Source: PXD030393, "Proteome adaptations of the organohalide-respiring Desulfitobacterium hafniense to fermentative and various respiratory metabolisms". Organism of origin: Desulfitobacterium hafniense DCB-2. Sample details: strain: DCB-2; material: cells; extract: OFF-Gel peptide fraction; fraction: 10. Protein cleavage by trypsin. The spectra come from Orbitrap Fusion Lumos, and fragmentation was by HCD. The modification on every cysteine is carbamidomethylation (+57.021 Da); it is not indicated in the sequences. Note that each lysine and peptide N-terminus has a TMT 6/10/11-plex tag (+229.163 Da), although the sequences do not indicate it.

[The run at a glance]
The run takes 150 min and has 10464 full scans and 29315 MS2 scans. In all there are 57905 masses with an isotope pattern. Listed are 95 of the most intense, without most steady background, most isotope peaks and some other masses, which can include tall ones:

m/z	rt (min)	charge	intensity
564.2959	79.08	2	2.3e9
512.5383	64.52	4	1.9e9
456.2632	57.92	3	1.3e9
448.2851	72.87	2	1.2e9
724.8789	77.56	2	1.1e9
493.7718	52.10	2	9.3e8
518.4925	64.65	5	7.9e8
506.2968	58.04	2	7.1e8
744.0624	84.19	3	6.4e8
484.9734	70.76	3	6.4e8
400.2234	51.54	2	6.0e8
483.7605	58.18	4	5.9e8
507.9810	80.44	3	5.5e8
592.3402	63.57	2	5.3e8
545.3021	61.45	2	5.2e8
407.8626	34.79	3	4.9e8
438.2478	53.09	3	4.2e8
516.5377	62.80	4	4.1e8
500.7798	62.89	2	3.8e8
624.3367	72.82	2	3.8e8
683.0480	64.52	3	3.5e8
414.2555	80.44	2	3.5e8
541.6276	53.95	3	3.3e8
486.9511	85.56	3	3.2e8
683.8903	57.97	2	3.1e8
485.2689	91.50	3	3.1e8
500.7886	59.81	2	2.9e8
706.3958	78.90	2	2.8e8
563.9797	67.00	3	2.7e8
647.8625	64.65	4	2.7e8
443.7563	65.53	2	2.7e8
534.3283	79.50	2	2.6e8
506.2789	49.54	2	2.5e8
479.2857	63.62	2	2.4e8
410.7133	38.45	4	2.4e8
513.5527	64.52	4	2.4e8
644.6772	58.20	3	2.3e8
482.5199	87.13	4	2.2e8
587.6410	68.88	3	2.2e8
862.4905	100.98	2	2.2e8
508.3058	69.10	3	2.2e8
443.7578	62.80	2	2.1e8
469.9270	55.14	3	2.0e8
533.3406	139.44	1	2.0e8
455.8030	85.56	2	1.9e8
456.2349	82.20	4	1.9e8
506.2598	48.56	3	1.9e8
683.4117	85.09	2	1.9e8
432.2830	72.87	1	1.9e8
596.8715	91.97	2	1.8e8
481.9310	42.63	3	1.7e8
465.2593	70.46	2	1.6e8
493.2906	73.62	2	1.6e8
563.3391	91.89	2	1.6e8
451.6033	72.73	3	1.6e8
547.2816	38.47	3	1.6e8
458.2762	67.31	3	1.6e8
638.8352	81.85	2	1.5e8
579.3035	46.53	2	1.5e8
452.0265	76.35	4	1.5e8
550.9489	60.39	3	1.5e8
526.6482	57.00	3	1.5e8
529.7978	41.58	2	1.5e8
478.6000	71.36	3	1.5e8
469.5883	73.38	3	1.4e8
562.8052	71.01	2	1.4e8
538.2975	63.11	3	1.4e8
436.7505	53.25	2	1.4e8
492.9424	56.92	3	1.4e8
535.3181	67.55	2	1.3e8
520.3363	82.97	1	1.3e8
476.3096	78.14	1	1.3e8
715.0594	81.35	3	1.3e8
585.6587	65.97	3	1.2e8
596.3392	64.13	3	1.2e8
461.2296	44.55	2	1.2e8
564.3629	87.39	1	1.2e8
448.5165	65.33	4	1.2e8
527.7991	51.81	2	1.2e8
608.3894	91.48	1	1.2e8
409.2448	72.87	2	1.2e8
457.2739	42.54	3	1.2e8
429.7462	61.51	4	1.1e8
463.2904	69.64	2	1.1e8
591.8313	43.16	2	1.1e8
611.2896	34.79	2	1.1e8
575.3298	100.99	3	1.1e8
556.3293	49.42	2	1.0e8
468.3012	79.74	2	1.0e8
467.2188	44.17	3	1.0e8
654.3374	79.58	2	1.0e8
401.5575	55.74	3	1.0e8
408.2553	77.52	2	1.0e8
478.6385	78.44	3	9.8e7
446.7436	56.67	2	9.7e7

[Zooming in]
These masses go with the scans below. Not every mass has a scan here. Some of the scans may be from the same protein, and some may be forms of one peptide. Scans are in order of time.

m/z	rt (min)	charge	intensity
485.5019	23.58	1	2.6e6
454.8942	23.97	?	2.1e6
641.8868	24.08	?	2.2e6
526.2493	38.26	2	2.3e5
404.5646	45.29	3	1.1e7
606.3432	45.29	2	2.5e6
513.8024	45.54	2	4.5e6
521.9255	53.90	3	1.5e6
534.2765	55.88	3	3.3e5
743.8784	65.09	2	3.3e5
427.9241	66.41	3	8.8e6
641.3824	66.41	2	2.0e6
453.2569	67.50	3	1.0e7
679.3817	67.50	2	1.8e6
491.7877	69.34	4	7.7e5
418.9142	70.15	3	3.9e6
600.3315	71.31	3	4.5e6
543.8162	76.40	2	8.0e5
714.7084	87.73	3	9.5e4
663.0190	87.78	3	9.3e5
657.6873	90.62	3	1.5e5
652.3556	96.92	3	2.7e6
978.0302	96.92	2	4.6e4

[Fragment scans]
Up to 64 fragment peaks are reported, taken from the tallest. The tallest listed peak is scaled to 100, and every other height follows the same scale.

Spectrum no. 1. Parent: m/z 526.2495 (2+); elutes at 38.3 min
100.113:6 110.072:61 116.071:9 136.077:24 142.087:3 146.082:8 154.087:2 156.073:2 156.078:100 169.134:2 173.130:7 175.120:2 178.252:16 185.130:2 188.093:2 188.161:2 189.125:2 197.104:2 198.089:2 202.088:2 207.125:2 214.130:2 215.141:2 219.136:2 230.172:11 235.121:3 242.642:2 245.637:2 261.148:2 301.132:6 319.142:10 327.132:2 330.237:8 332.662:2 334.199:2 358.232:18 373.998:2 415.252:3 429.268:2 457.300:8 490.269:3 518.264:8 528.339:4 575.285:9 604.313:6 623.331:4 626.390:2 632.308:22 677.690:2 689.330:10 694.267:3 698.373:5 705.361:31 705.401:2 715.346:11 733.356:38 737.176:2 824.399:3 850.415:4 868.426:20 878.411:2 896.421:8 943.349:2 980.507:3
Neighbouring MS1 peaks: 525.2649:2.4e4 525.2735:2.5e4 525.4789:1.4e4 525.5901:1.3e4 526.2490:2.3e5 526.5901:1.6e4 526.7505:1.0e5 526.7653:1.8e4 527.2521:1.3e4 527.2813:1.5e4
Putative peptide: QCGGTYH [98%]
Protein: Adenylate kinase (adk, B8G1Y7)
Matched peaks:
156.078 → y1
319.142 → y2
694.267 → y6
358.232 → b1
518.264 → b2
575.285 → b3
632.308 → b4
733.356 → b5
896.421 → b6
301.132 → y2-H2O
715.346 → b5-H2O
878.411 → b6-H2O
330.237 → a1
490.269 → a2
604.313 → a4
705.361 → a5
868.426 → a6
110.072 → imm H
136.077 → imm Y
230.172 → whole tag

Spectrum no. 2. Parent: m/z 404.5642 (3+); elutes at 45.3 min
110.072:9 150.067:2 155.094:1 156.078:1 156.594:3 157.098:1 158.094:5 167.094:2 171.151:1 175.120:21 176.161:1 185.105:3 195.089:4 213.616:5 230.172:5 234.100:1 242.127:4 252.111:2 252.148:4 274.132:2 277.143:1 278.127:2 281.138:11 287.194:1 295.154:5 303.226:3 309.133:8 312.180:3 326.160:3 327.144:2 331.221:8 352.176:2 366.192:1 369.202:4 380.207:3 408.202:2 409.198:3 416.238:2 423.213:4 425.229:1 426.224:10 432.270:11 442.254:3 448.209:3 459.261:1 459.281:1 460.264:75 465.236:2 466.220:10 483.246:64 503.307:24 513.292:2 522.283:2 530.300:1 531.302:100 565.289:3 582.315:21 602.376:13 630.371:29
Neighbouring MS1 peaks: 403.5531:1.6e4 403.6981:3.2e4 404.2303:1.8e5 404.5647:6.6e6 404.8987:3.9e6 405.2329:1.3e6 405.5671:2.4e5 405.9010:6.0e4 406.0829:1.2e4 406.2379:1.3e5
Putative peptide: TEAVVGGGHR [99%]
Protein: Uncharacterized protein (Dhaf_0672, B8FVV1)
Matched peaks:
175.120 → y1
312.180 → y2
156.594 → y2++
369.202 → y3
185.105 → y3++
426.224 → y4
213.616 → y4++
483.246 → y5
242.127 → y5++
582.315 → y6
331.221 → b1
460.264 → b2
531.302 → b3
630.371 → b4
158.094 → y1-NH3
295.154 → y2-NH3
352.176 → y3-NH3
409.198 → y4-NH3
466.220 → y5-NH3
565.289 → y6-NH3
442.254 → b2-H2O
513.292 → b3-H2O
303.226 → a1
432.270 → a2
503.307 → a3
602.376 → a4
157.098 → int(VG)
167.094 → int(GH-CO)
195.089 → int(GH)
252.111 → int(GGH)
309.133 → int(GGGH)
110.072 → imm H
230.172 → whole tag

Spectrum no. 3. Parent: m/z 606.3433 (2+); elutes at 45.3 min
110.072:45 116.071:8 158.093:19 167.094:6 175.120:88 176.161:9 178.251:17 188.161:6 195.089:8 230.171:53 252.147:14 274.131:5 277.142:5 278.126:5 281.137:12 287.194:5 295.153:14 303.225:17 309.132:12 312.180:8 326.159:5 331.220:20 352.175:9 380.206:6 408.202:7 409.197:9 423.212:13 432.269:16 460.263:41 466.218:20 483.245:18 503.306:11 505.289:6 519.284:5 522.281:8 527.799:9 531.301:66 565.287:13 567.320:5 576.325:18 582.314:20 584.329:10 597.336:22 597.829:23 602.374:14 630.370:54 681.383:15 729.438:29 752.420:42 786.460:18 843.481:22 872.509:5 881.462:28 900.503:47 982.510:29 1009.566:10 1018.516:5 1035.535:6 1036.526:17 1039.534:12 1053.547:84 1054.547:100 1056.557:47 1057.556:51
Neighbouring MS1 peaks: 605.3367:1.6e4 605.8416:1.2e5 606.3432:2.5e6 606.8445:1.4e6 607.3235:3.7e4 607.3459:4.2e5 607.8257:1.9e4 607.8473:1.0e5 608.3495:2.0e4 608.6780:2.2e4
Same neutral mass as scan 2, in a different charge state and at about the same time. Shared peaks include scan 2's b1, b2, b3, b4, y1, y2, y5 and y6.
Putative peptide: TEAVVGGGHR [99%]
Protein: Uncharacterized protein (Dhaf_0672, B8FVV1)
Matched peaks:
175.120 → y1
312.180 → y2
483.245 → y5
582.314 → y6
681.383 → y7
752.420 → y8
881.462 → y9
331.220 → b1
460.263 → b2
531.301 → b3
630.370 → b4
729.438 → b5
786.460 → b6
843.481 → b7
900.503 → b8
519.284 → b9++
158.093 → y1-NH3
295.153 → y2-NH3
352.175 → y3-NH3
409.197 → y4-NH3
466.218 → y5-NH3
565.287 → y6-NH3
303.225 → a1
432.269 → a2
503.306 → a3
602.374 → a4
872.509 → a8
597.336 → precursor-H2O++
597.829 → precursor-NH3++
167.094 → int(GH-CO)
195.089 → int(GH)
309.132 → int(GGGH)
110.072 → imm H
230.171 → whole tag

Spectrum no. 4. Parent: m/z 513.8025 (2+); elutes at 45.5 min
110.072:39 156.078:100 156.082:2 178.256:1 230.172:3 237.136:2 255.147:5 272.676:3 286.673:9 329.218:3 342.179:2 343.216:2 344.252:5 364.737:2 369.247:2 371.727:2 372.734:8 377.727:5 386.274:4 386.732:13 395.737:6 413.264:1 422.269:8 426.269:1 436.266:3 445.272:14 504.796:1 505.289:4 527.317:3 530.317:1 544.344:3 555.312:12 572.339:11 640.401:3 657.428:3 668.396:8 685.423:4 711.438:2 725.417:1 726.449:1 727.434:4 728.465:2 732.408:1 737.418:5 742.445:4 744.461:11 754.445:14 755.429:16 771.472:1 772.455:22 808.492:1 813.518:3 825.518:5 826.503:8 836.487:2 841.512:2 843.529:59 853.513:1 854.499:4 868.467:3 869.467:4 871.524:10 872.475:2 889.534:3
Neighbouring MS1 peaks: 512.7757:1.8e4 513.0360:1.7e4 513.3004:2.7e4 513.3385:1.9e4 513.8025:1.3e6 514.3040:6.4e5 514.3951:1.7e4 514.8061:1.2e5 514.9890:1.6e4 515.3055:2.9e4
Putative peptide: RGEISVH [95%]
Protein: Lysine--tRNA ligase (lysS, B8FZE8)
Matched peaks:
156.078 → y1
255.147 → y2
342.179 → y3
386.274 → b1
572.339 → b3
685.423 → b4
343.216 → b4++
772.455 → b5
386.732 → b5++
871.524 → b6
436.266 → b6++
237.136 → y2-H2O
426.269 → b2-NH3
555.312 → b3-NH3
668.396 → b4-NH3
754.445 → b5-H2O
755.429 → b5-NH3
377.727 → b5-H2O++
853.513 → b6-H2O
854.499 → b6-NH3
544.344 → a3
657.428 → a4
744.461 → a5
843.529 → a6
504.796 → precursor-H2O++
505.289 → precursor-NH3++
110.072 → imm H
230.172 → whole tag

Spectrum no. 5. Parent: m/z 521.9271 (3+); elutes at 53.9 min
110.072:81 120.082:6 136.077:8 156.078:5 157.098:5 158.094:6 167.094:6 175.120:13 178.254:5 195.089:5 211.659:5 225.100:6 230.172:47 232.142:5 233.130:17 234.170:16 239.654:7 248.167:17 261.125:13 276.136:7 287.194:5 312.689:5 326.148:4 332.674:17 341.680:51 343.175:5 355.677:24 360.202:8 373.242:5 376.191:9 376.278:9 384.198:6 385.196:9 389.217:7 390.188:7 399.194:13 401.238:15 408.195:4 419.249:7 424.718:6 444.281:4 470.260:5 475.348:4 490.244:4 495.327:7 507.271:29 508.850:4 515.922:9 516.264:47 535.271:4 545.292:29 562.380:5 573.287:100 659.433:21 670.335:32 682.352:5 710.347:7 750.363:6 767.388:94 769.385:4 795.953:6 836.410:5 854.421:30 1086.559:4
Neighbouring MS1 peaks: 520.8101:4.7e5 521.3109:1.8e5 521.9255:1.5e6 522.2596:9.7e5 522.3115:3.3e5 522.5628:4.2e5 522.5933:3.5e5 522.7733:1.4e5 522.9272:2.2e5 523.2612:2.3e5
Putative peptide: GNN(deam)GHSPYFQGR [99%]
Protein: Beta-lactamase (Dhaf_2881, B8FXI5)
Matched peaks:
175.120 → y1
232.142 → y2
360.202 → y3
507.271 → y4
670.335 → y5
767.388 → y6
384.198 → y6++
854.421 → y7
287.194 → b1
401.238 → b2
516.264 → b3
573.287 → b4
710.347 → b5
355.677 → b5++
399.194 → b6++
158.094 → y1-NH3
343.175 → y3-NH3
490.244 → y4-NH3
750.363 → y6-NH3
836.410 → y7-H2O
390.188 → b6-H2O++
373.242 → a2
545.292 → a4
682.352 → a5
515.922 → precursor-H2O+++
167.094 → int(GH-CO)
195.089 → int(GH)
225.100 → int(HS)
233.130 → int(PY-CO)
261.125 → int(PY)
276.136 → int(FQ)
408.195 → int(PYF)
110.072 → imm H
120.082 → imm F
136.077 → imm Y
230.172 → whole tag

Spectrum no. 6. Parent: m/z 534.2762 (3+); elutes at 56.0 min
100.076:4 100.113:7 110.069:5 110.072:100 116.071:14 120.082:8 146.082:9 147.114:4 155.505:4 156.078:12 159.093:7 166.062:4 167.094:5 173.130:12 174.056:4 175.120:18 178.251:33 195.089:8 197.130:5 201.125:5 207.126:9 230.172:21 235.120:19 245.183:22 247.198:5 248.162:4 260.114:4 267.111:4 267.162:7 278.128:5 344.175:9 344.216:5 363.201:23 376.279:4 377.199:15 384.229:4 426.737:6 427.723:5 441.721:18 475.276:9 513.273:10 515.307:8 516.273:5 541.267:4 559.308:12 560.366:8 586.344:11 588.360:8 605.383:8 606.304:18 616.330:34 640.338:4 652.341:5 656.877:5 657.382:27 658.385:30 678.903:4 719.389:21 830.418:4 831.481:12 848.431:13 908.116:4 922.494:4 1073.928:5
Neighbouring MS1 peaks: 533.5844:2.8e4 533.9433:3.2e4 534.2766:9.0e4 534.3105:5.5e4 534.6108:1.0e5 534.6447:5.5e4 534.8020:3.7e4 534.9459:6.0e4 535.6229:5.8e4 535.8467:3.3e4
Putative peptide: NQSGHEIASSWR [99%]
Protein: GAF modulated sigma54 specific transcriptional regulator, Fis family (Dhaf_0515, B8FUT6)
Matched peaks:
175.120 → y1
606.304 → y5
719.389 → y6
848.431 → y7
344.216 → b1
559.308 → b3
616.330 → b4
377.199 → b5++
441.721 → b6++
344.175 → y2-NH3
830.418 → y7-H2O
110.072 → imm H
159.093 → imm W
230.172 → whole tag

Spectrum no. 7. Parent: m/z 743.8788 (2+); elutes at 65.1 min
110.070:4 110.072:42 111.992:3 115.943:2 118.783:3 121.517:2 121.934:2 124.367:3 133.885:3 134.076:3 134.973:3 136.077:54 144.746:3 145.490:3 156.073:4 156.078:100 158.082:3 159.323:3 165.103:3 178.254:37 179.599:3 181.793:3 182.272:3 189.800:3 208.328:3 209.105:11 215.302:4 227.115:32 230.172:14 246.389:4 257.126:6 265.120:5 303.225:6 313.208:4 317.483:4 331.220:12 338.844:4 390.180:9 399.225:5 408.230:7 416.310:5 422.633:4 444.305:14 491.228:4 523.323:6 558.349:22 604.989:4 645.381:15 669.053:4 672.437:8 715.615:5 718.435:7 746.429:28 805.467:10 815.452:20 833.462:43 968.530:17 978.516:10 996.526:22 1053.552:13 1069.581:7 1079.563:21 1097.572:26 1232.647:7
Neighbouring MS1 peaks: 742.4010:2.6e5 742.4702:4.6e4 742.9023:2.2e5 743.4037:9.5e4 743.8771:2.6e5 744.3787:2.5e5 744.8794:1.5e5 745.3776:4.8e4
Putative peptide: TINSTSYTYAH [99%]
Protein: DUF2357 domain-containing protein (Dhaf_4245, B8FUI2)
Matched peaks:
156.078 → y1
227.115 → y2
390.180 → y3
491.228 → y4
331.220 → b1
444.305 → b2
558.349 → b3
645.381 → b4
746.429 → b5
833.462 → b6
996.526 → b7
1097.572 → b8
209.105 → y2-H2O
815.452 → b6-H2O
978.516 → b7-H2O
1079.563 → b8-H2O
303.225 → a1
416.310 → a2
718.435 → a5
805.467 → a6
968.530 → a7
1069.581 → a8
265.120 → int(YT)
110.072 → imm H
136.077 → imm Y
230.172 → whole tag

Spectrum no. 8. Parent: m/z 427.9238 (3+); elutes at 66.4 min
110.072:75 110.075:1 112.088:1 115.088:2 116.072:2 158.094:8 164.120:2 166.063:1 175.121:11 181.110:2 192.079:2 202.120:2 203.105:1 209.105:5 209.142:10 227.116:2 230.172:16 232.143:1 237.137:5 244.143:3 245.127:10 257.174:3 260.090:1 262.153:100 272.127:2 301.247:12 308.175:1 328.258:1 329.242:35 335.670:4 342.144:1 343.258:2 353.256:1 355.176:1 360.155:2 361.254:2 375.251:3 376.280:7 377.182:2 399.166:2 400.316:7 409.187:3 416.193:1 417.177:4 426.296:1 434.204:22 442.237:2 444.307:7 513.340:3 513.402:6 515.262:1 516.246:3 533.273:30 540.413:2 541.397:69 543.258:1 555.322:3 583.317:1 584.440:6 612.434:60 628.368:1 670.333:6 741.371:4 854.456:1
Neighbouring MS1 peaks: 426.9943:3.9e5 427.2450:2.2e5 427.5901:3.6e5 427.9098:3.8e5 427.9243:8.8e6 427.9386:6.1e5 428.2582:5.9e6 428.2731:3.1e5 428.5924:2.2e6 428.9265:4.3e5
Putative peptide: VVLAHVGDSR [99%]
Protein: Protein serine/threonine phosphatase (Dhaf_3847, B8FS75)
Matched peaks:
175.121 → y1
262.153 → y2
377.182 → y3
434.204 → y4
533.273 → y5
670.333 → y6
335.670 → y6++
741.371 → y7
854.456 → y8
329.242 → b1
541.397 → b3
612.434 → b4
375.251 → b5++
158.094 → y1-NH3
244.143 → y2-H2O
245.127 → y2-NH3
360.155 → y3-NH3
416.193 → y4-H2O
417.177 → y4-NH3
515.262 → y5-H2O
516.246 → y5-NH3
301.247 → a1
400.316 → a2
513.402 → a3
584.440 → a4
181.110 → int(AH-CO)
209.105 → int(AH)
209.142 → int(HV-CO)
237.137 → int(HV)
260.090 → int(GDS)
272.127 → int(VGD)
308.175 → int(AHV)
409.187 → int(HVGD)
110.072 → imm H
112.088 → imm R-NH3
230.172 → whole tag

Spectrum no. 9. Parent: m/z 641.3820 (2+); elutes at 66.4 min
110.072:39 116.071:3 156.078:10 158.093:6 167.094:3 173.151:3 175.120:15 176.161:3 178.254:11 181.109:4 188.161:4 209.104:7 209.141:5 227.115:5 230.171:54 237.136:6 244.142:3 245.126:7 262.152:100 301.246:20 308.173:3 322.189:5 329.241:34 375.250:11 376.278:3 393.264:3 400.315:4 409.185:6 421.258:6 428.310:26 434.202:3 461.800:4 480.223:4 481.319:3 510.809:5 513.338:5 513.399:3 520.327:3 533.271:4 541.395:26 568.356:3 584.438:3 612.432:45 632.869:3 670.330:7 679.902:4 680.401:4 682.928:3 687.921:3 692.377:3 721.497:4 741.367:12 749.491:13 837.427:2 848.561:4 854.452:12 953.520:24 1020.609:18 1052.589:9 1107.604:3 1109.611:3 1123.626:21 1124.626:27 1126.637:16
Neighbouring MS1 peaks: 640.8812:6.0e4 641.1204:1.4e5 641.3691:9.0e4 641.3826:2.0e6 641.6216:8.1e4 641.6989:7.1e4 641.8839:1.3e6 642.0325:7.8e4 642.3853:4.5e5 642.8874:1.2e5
The same neutral mass as scan 8, in a different charge state and at about the same time. The peaks in common include scan 8's b5++, y1, y2, y4, y5, y6, y7 and y8.
Putative peptide: VVLAHVGDSR [99%]
Protein: Protein serine/threonine phosphatase (Dhaf_3847, B8FS75)
Matched peaks:
175.120 → y1
262.152 → y2
434.202 → y4
533.271 → y5
670.330 → y6
741.367 → y7
854.452 → y8
953.520 → y9
329.241 → b1
428.310 → b2
541.395 → b3
612.432 → b4
749.491 → b5
375.250 → b5++
848.561 → b6
1020.609 → b8
510.809 → b8++
158.093 → y1-NH3
244.142 → y2-H2O
245.126 → y2-NH3
837.427 → y8-NH3
301.246 → a1
400.315 → a2
513.399 → a3
584.438 → a4
721.497 → a5
632.869 → precursor-NH3++
181.109 → int(AH-CO)
209.104 → int(AH)
209.141 → int(HV-CO)
237.136 → int(HV)
308.173 → int(AHV)
322.189 → int(LAH)
409.185 → int(HVGD)
421.258 → int(VLAH)
110.072 → imm H
230.171 → whole tag

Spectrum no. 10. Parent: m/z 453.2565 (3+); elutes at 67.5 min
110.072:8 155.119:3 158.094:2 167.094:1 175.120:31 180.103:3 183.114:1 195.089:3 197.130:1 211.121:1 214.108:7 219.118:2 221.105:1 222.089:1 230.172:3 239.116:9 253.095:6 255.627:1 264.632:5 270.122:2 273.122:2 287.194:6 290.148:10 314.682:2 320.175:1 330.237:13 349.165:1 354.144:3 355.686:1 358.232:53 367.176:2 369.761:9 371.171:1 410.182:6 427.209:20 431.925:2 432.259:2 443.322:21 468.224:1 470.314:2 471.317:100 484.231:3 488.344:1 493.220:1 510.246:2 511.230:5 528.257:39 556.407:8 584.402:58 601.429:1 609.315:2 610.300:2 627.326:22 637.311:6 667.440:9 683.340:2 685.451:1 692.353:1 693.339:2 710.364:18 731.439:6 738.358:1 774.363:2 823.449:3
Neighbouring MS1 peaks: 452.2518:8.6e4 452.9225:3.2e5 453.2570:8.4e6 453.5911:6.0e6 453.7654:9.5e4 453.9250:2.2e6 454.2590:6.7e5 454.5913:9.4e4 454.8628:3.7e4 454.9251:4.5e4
Putative peptide: GALLM(ox)VTHDR [99%]
Protein: ABC transporter related (Dhaf_3220, B8G1I7)
Matched peaks:
175.120 → y1
290.148 → y2
427.209 → y3
214.108 → y3++
528.257 → y4
264.632 → y4++
627.326 → y5
774.363 → y6
287.194 → b1
358.232 → b2
471.317 → b3
584.402 → b4
731.439 → b5
158.094 → y1-NH3
273.122 → y2-NH3
410.182 → y3-NH3
510.246 → y4-H2O
511.230 → y4-NH3
255.627 → y4-H2O++
609.315 → y5-H2O
610.300 → y5-NH3
710.364 → y6-CH4SO
823.449 → y7-CH4SO
667.440 → b5-CH4SO
330.237 → a2
443.322 → a3
556.407 → a4
431.925 → precursor-CH4SO+++
211.121 → int(TH-CO)
221.105 → int(TH-H2O)
239.116 → int(TH)
253.095 → int(HD)
354.144 → int(THD)
110.072 → imm H
230.172 → whole tag
432.259 → precursor-CH4SO+++ M+1

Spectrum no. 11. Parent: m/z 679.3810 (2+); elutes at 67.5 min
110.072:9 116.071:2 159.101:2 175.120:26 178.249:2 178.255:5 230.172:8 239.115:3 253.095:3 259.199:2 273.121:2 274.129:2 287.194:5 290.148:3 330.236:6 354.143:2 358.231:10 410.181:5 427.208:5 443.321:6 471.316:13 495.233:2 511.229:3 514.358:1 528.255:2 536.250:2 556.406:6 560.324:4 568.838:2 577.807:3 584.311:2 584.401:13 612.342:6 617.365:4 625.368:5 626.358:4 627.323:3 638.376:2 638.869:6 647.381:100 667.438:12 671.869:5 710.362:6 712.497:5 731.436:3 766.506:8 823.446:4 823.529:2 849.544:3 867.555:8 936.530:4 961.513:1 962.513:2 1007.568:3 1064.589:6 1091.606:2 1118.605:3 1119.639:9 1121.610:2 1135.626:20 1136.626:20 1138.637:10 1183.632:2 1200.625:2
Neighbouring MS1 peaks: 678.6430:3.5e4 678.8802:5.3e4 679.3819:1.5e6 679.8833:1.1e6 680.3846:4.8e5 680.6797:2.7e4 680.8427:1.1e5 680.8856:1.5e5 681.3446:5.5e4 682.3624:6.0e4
The same neutral mass as scan 10, at another charge and at about the same time. Shared peaks include that scan's b3, b4, b5, y1, y2, y3, y4 and y5.
Putative peptide: GALLM(ox)VTHDR [99%]
Protein: ABC transporter related (Dhaf_3220, B8G1I7)
Matched peaks:
175.120 → y1
290.148 → y2
427.208 → y3
528.255 → y4
627.323 → y5
287.194 → b1
358.231 → b2
471.316 → b3
584.401 → b4
731.436 → b5
1183.632 → b9
273.121 → y2-NH3
410.181 → y3-NH3
511.229 → y4-NH3
710.362 → y6-CH4SO
823.446 → y7-CH4SO
936.530 → y8-CH4SO
1007.568 → y9-CH4SO
667.438 → b5-CH4SO
766.506 → b6-CH4SO
867.555 → b7-CH4SO
1119.639 → b9-CH4SO
259.199 → a1
330.236 → a2
443.321 → a3
556.406 → a4
647.381 → precursor-CH4SO++
354.143 → int(THD)
110.072 → imm H
230.172 → whole tag

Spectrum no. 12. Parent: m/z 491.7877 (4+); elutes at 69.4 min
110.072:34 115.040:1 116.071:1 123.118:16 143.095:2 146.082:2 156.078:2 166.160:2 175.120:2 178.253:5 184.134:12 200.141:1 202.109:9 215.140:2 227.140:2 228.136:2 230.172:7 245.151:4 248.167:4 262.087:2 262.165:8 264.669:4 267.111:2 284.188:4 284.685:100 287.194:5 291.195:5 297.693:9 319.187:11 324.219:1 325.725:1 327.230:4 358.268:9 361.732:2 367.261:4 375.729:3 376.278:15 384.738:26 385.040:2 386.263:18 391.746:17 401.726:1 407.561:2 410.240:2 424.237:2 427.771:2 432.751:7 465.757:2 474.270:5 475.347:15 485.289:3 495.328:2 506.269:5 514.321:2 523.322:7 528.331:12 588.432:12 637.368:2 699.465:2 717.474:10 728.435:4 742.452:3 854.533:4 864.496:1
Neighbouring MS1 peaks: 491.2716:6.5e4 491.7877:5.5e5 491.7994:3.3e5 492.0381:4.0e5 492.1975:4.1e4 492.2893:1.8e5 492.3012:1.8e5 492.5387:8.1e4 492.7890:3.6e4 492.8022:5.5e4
Putative peptide: GVHNLNM(ox)VHELVK [99%]
Protein: 4Fe-4S ferredoxin iron-sulfur binding domain protein (Dhaf_1983, B8FRA8)
Matched peaks:
376.278 → y1
475.347 → y2
588.432 → y3
717.474 → y4
854.533 → y5
427.771 → y5++
287.194 → b1
386.263 → b2
523.322 → b3
262.165 → b3++
637.368 → b4
319.187 → b4++
375.729 → b5++
864.496 → b6
432.751 → b6++
506.269 → b7++
699.465 → y4-H2O
424.237 → b6-NH3++
358.268 → a2
495.328 → a3
110.072 → imm H
230.172 → whole tag

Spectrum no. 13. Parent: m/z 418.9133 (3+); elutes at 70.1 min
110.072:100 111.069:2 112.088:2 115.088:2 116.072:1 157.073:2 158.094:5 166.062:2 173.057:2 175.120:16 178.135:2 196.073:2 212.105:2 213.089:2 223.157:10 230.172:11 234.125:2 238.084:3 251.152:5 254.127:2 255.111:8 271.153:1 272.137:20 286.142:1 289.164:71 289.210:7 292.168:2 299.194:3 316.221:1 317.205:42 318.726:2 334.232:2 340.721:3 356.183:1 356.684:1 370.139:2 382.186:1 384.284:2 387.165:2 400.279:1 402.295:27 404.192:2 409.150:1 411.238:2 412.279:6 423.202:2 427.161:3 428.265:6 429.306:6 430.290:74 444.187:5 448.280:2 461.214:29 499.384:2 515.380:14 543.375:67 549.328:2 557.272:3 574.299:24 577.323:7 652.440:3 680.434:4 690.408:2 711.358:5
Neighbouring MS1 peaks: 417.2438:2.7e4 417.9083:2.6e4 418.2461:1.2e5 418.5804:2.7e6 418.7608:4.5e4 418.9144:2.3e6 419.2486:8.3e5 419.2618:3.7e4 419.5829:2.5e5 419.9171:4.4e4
Putative peptide: SILHIGDNR at M+1 [90%]
Protein: HAD superfamily hydrolase-like protein (Dhaf_4177, B8FTU3)
Matched peaks:
175.120 → y1
289.164 → y2
404.192 → y3
461.214 → y4
574.299 → y5
711.358 → y6
356.183 → y6++
317.205 → b1
430.290 → b2
543.375 → b3
680.434 → b4
340.721 → b4++
158.094 → y1-NH3
271.153 → y2-H2O
272.137 → y2-NH3
387.165 → y3-NH3
444.187 → y4-NH3
557.272 → y5-NH3
412.279 → b2-H2O
289.210 → a1
402.295 → a2
515.380 → a3
652.440 → a4
173.057 → int(GD)
223.157 → int(LH-CO)
251.152 → int(LH)
286.142 → int(IGD)
423.202 → int(HIGD)
110.072 → imm H
112.088 → imm R-NH3
230.172 → whole tag
356.684 → y6++ M+1

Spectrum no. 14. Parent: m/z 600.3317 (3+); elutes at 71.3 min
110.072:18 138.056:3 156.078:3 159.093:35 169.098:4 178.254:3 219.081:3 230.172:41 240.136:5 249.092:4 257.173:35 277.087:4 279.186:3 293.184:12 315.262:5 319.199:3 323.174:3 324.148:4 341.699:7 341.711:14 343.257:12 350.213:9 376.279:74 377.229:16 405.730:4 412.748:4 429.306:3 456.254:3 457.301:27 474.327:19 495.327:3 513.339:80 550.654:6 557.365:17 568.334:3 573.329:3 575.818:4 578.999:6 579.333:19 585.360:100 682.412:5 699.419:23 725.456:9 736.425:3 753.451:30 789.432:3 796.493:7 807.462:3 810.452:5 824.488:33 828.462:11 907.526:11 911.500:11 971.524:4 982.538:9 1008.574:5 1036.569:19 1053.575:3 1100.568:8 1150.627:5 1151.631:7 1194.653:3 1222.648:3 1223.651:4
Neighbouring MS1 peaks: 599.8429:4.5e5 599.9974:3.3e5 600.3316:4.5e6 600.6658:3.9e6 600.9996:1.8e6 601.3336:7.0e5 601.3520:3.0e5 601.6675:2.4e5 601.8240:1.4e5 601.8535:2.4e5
Putative peptide: LNQPAAM(ox)EWHK [99%]
Protein: Diguanylate cyclase (Dhaf_0567, B8FUY7)
Matched peaks:
376.279 → y1
513.339 → y2
257.173 → y2++
699.419 → y3
350.213 → y3++
828.462 → y4
343.257 → b1
457.301 → b2
585.360 → b3
682.412 → b4
753.451 → b5
824.488 → b6
971.524 → b7
1100.568 → b8
495.327 → y2-H2O
341.699 → y3-NH3++
810.452 → y4-H2O
405.730 → y4-H2O++
911.500 → y5-CH4SO
982.538 → y6-CH4SO
1053.575 → y7-CH4SO
1150.627 → y8-CH4SO
568.334 → b3-NH3
736.425 → b5-NH3
807.462 → b6-NH3
907.526 → b7-CH4SO
1036.569 → b8-CH4SO
1222.648 → b9-CH4SO
315.262 → a1
429.306 → a2
557.365 → a3
725.456 → a5
796.493 → a6
578.999 → precursor-CH4SO+++
169.098 → int(PA)
219.081 → int(AM(ox))
240.136 → int(PAA)
249.092 → int(M(ox)E-CO)
277.087 → int(M(ox)E)
324.148 → int(WH)
110.072 → imm H
159.093 → imm W
230.172 → whole tag
1151.631 → y8-CH4SO M+1
1223.651 → b9-CH4SO M+1

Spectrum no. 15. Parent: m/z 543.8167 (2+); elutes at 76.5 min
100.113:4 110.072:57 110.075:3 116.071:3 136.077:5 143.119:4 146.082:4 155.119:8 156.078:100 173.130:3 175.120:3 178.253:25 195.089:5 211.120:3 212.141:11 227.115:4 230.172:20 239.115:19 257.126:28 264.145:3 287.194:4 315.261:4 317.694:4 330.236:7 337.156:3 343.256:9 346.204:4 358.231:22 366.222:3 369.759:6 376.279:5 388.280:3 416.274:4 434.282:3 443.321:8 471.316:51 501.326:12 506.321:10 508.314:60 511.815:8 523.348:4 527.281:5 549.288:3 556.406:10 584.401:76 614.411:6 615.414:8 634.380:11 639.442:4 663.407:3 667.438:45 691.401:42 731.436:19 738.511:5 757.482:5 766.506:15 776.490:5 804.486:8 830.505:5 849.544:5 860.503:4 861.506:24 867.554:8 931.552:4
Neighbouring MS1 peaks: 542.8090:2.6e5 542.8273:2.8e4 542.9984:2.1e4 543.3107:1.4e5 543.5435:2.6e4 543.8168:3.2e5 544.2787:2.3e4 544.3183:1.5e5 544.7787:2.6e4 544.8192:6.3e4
Against scan 11, this peptide measures about 271.13 Da lighter. Shared peaks include scan 11's b1, b2, b3, b4 and b5. Shifted by that mass: that scan's y3 to 156.078 (y1 here), y4 to 257.126 (y2 here).
Putative peptide: GALLM(ox)VTH [99%]
Protein: ABC transporter related (Dhaf_3220, B8G1I7)
Matched peaks:
156.078 → y1
257.126 → y2
287.194 → b1
358.231 → b2
471.316 → b3
584.401 → b4
731.436 → b5
830.505 → b6
931.552 → b7
239.115 → y2-H2O
667.438 → b5-CH4SO
766.506 → b6-CH4SO
867.554 → b7-CH4SO
330.236 → a2
443.321 → a3
556.406 → a4
511.815 → precursor-CH4SO++
110.072 → imm H
230.172 → whole tag

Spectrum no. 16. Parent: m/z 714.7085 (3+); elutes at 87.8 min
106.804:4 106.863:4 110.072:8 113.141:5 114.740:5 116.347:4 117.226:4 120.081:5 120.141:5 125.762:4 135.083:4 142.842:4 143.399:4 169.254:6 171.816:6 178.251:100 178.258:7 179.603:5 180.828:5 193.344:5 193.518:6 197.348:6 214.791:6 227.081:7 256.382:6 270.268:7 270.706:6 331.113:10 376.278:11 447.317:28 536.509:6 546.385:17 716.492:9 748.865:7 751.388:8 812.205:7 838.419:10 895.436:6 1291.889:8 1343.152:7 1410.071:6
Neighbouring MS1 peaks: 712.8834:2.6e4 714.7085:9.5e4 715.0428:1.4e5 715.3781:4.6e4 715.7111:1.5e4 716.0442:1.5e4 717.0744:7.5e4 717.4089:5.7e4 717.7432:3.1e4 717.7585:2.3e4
Putative peptide: not identified

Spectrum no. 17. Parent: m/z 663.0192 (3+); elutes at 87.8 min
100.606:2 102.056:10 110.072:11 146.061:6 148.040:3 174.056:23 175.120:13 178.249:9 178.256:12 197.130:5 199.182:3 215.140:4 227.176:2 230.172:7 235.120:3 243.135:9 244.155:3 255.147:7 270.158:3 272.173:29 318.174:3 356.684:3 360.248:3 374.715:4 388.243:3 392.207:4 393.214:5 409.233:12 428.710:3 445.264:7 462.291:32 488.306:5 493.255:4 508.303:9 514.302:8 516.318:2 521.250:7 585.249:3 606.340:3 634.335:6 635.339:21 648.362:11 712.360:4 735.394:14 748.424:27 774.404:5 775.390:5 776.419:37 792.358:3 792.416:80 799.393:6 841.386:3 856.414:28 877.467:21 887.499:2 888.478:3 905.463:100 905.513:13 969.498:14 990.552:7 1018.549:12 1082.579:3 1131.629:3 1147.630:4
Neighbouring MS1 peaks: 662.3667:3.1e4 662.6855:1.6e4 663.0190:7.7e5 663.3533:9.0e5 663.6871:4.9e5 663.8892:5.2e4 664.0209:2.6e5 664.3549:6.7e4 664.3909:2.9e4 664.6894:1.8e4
Putative peptide: GTGW(diox)IEILGSGM(ox)VHPR [90%]
Protein: Phenylalanine--tRNA ligase alpha subunit (pheS, B8G0L8)
Matched peaks:
175.120 → y1
272.173 → y2
409.233 → y3
508.303 → y4
712.360 → y6
356.684 → y6++
799.393 → y7
856.414 → y8
428.710 → y8++
969.498 → y9
1082.579 → y10
388.243 → b2
445.264 → b3
776.419 → b5
905.463 → b6
1018.549 → b7
1131.629 → b8
255.147 → y2-NH3
392.207 → y3-NH3
648.362 → y6-CH4SO
735.394 → y7-CH4SO
792.416 → y8-CH4SO
1147.630 → y11-CH4SO
360.248 → a2
748.424 → a5
877.467 → a6
990.552 → a7
199.182 → int(IL-CO)
215.140 → int(IE-CO)
227.176 → int(IL)
235.120 → int(HP)
243.135 → int(IE)
102.056 → imm E
110.072 → imm H
230.172 → whole tag

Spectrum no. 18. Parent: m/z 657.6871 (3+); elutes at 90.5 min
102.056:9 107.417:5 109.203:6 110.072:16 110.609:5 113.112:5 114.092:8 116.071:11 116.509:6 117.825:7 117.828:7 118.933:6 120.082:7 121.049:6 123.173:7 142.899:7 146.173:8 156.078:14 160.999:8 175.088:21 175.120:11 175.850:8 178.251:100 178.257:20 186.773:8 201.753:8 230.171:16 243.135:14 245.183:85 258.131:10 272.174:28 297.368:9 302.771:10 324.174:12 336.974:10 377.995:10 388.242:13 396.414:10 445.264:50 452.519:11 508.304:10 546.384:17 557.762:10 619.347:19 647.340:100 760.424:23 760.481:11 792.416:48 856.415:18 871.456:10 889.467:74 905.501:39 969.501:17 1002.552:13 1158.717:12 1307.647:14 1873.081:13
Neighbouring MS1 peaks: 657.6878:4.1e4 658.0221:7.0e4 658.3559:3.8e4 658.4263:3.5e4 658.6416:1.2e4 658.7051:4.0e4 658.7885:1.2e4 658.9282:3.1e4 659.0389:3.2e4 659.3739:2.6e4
Against scan 17, this peptide measures about 16.00 Da lighter. Recurring here: scan 17's b2, b3, y1, y2, y4, y8 and y9. Shifted by that mass: that scan's b5 to 760.424, b6 to 889.467, b7 to 1002.552.
Putative peptide: GTGW(ox)IEILGSGM(ox)VHPR [90%]
Protein: Phenylalanine--tRNA ligase alpha subunit (pheS, B8G0L8)
Matched peaks:
175.120 → y1
272.174 → y2
508.304 → y4
856.415 → y8
969.501 → y9
792.416 → y14++
388.242 → b2
445.264 → b3
647.340 → b4
760.424 → b5
889.467 → b6
1002.552 → b7
905.501 → y9-CH4SO
871.456 → b6-H2O
619.347 → a4
243.135 → int(IE)
102.056 → imm E
110.072 → imm H
230.171 → whole tag

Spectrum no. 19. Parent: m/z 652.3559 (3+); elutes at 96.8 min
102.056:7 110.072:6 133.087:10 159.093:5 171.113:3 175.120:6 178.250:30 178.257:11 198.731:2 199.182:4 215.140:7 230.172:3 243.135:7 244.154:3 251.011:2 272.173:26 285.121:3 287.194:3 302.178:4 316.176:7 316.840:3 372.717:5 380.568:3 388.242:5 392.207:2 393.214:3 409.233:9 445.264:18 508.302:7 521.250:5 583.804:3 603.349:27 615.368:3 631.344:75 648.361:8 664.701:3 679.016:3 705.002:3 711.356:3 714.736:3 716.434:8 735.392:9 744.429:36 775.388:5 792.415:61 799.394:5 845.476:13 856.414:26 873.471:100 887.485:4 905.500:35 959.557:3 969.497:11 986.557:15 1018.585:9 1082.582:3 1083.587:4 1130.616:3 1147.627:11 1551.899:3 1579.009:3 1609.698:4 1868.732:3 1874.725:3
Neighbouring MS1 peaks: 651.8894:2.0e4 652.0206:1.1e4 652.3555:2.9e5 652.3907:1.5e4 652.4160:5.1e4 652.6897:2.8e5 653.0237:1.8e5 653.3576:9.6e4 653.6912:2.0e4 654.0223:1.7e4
Relative to scan 18, the neutral mass is about 15.99 Da lighter. Shared peaks include that scan's b2, b3, y1, y2, y4, y8 and y9. Moved by the same mass: scan 18's b4 to 631.344, b5 to 744.429, b6 to 873.471, b7 to 986.557.
Putative peptide: GTGWIEILGSGM(ox)VHPR [99%]
Protein: Phenylalanine--tRNA ligase alpha subunit (pheS, B8G0L8)
Matched peaks:
175.120 → y1
272.173 → y2
409.233 → y3
508.302 → y4
799.394 → y7
856.414 → y8
969.497 → y9
1082.582 → y10
287.194 → b1
388.242 → b2
445.264 → b3
631.344 → b4
744.429 → b5
873.471 → b6
986.557 → b7
392.207 → y3-NH3
648.361 → y6-CH4SO
735.392 → y7-CH4SO
792.415 → y8-CH4SO
905.500 → y9-CH4SO
1018.585 → y10-CH4SO
1147.627 → y11-CH4SO
603.349 → a4
716.434 → a5
845.476 → a6
171.113 → int(LG)
215.140 → int(IE-CO)
243.135 → int(IE)
102.056 → imm E
110.072 → imm H
159.093 → imm W
230.172 → whole tag
1083.587 → y10 M+1

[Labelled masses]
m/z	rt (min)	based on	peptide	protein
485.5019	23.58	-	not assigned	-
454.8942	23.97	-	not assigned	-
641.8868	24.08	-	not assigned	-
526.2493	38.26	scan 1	QCGGTYH	adk
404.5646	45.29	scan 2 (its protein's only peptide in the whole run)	TEAVVGGGHR	Uncharacterized protein (B8FVV1) (rests on one peptide)
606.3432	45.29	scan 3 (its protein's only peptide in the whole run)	TEAVVGGGHR	Uncharacterized protein (B8FVV1) (rests on one peptide)
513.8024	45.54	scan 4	RGEISVH	lysS
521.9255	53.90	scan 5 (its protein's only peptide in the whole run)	GNN(deam)GHSPYFQGR	Beta-lactamase (B8FXI5) (rests on one peptide)
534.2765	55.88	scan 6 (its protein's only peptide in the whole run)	NQSGHEIASSWR	GAF modulated sigma54 specific transcriptional regulator, Fis family (B8FUT6) (rests on one peptide)
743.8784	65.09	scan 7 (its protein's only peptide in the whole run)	TINSTSYTYAH	DUF2357 domain-containing protein (B8FUI2) (rests on one peptide)
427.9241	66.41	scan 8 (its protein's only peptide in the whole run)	VVLAHVGDSR	Protein serine/threonine phosphatase (B8FS75) (rests on one peptide)
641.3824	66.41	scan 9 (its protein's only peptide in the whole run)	VVLAHVGDSR	Protein serine/threonine phosphatase (B8FS75) (rests on one peptide)
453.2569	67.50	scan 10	GALLM(ox)VTHDR	ABC transporter related (B8G1I7)
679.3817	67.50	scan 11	GALLM(ox)VTHDR	ABC transporter related (B8G1I7)
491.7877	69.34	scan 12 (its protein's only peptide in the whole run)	GVHNLNM(ox)VHELVK	4Fe-4S ferredoxin iron-sulfur binding domain protein (B8FRA8) (rests on one peptide)
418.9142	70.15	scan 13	SILHIGDNR at M+1	HAD superfamily hydrolase-like protein (B8FTU3)
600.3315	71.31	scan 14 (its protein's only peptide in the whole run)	LNQPAAM(ox)EWHK	Diguanylate cyclase (B8FUY7) (rests on one peptide)
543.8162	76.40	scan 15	GALLM(ox)VTH	ABC transporter related (B8G1I7)
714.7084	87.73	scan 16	not assigned	-
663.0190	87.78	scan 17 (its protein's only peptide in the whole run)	GTGW(diox)IEILGSGM(ox)VHPR	pheS (rests on one peptide)
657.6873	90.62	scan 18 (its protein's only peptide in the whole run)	GTGW(ox)IEILGSGM(ox)VHPR	pheS (rests on one peptide)
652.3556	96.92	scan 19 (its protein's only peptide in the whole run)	GTGWIEILGSGM(ox)VHPR	pheS (rests on one peptide)
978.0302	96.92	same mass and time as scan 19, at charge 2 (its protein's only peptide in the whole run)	GTGWIEILGSGM(ox)VHPR	pheS (rests on one peptide)

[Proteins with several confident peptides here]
- Scans 10, 11 and 15: 2 peptides of ABC transporter related (Dhaf_3220, B8G1I7). These scans cover residues 206-215 of its 653 residues.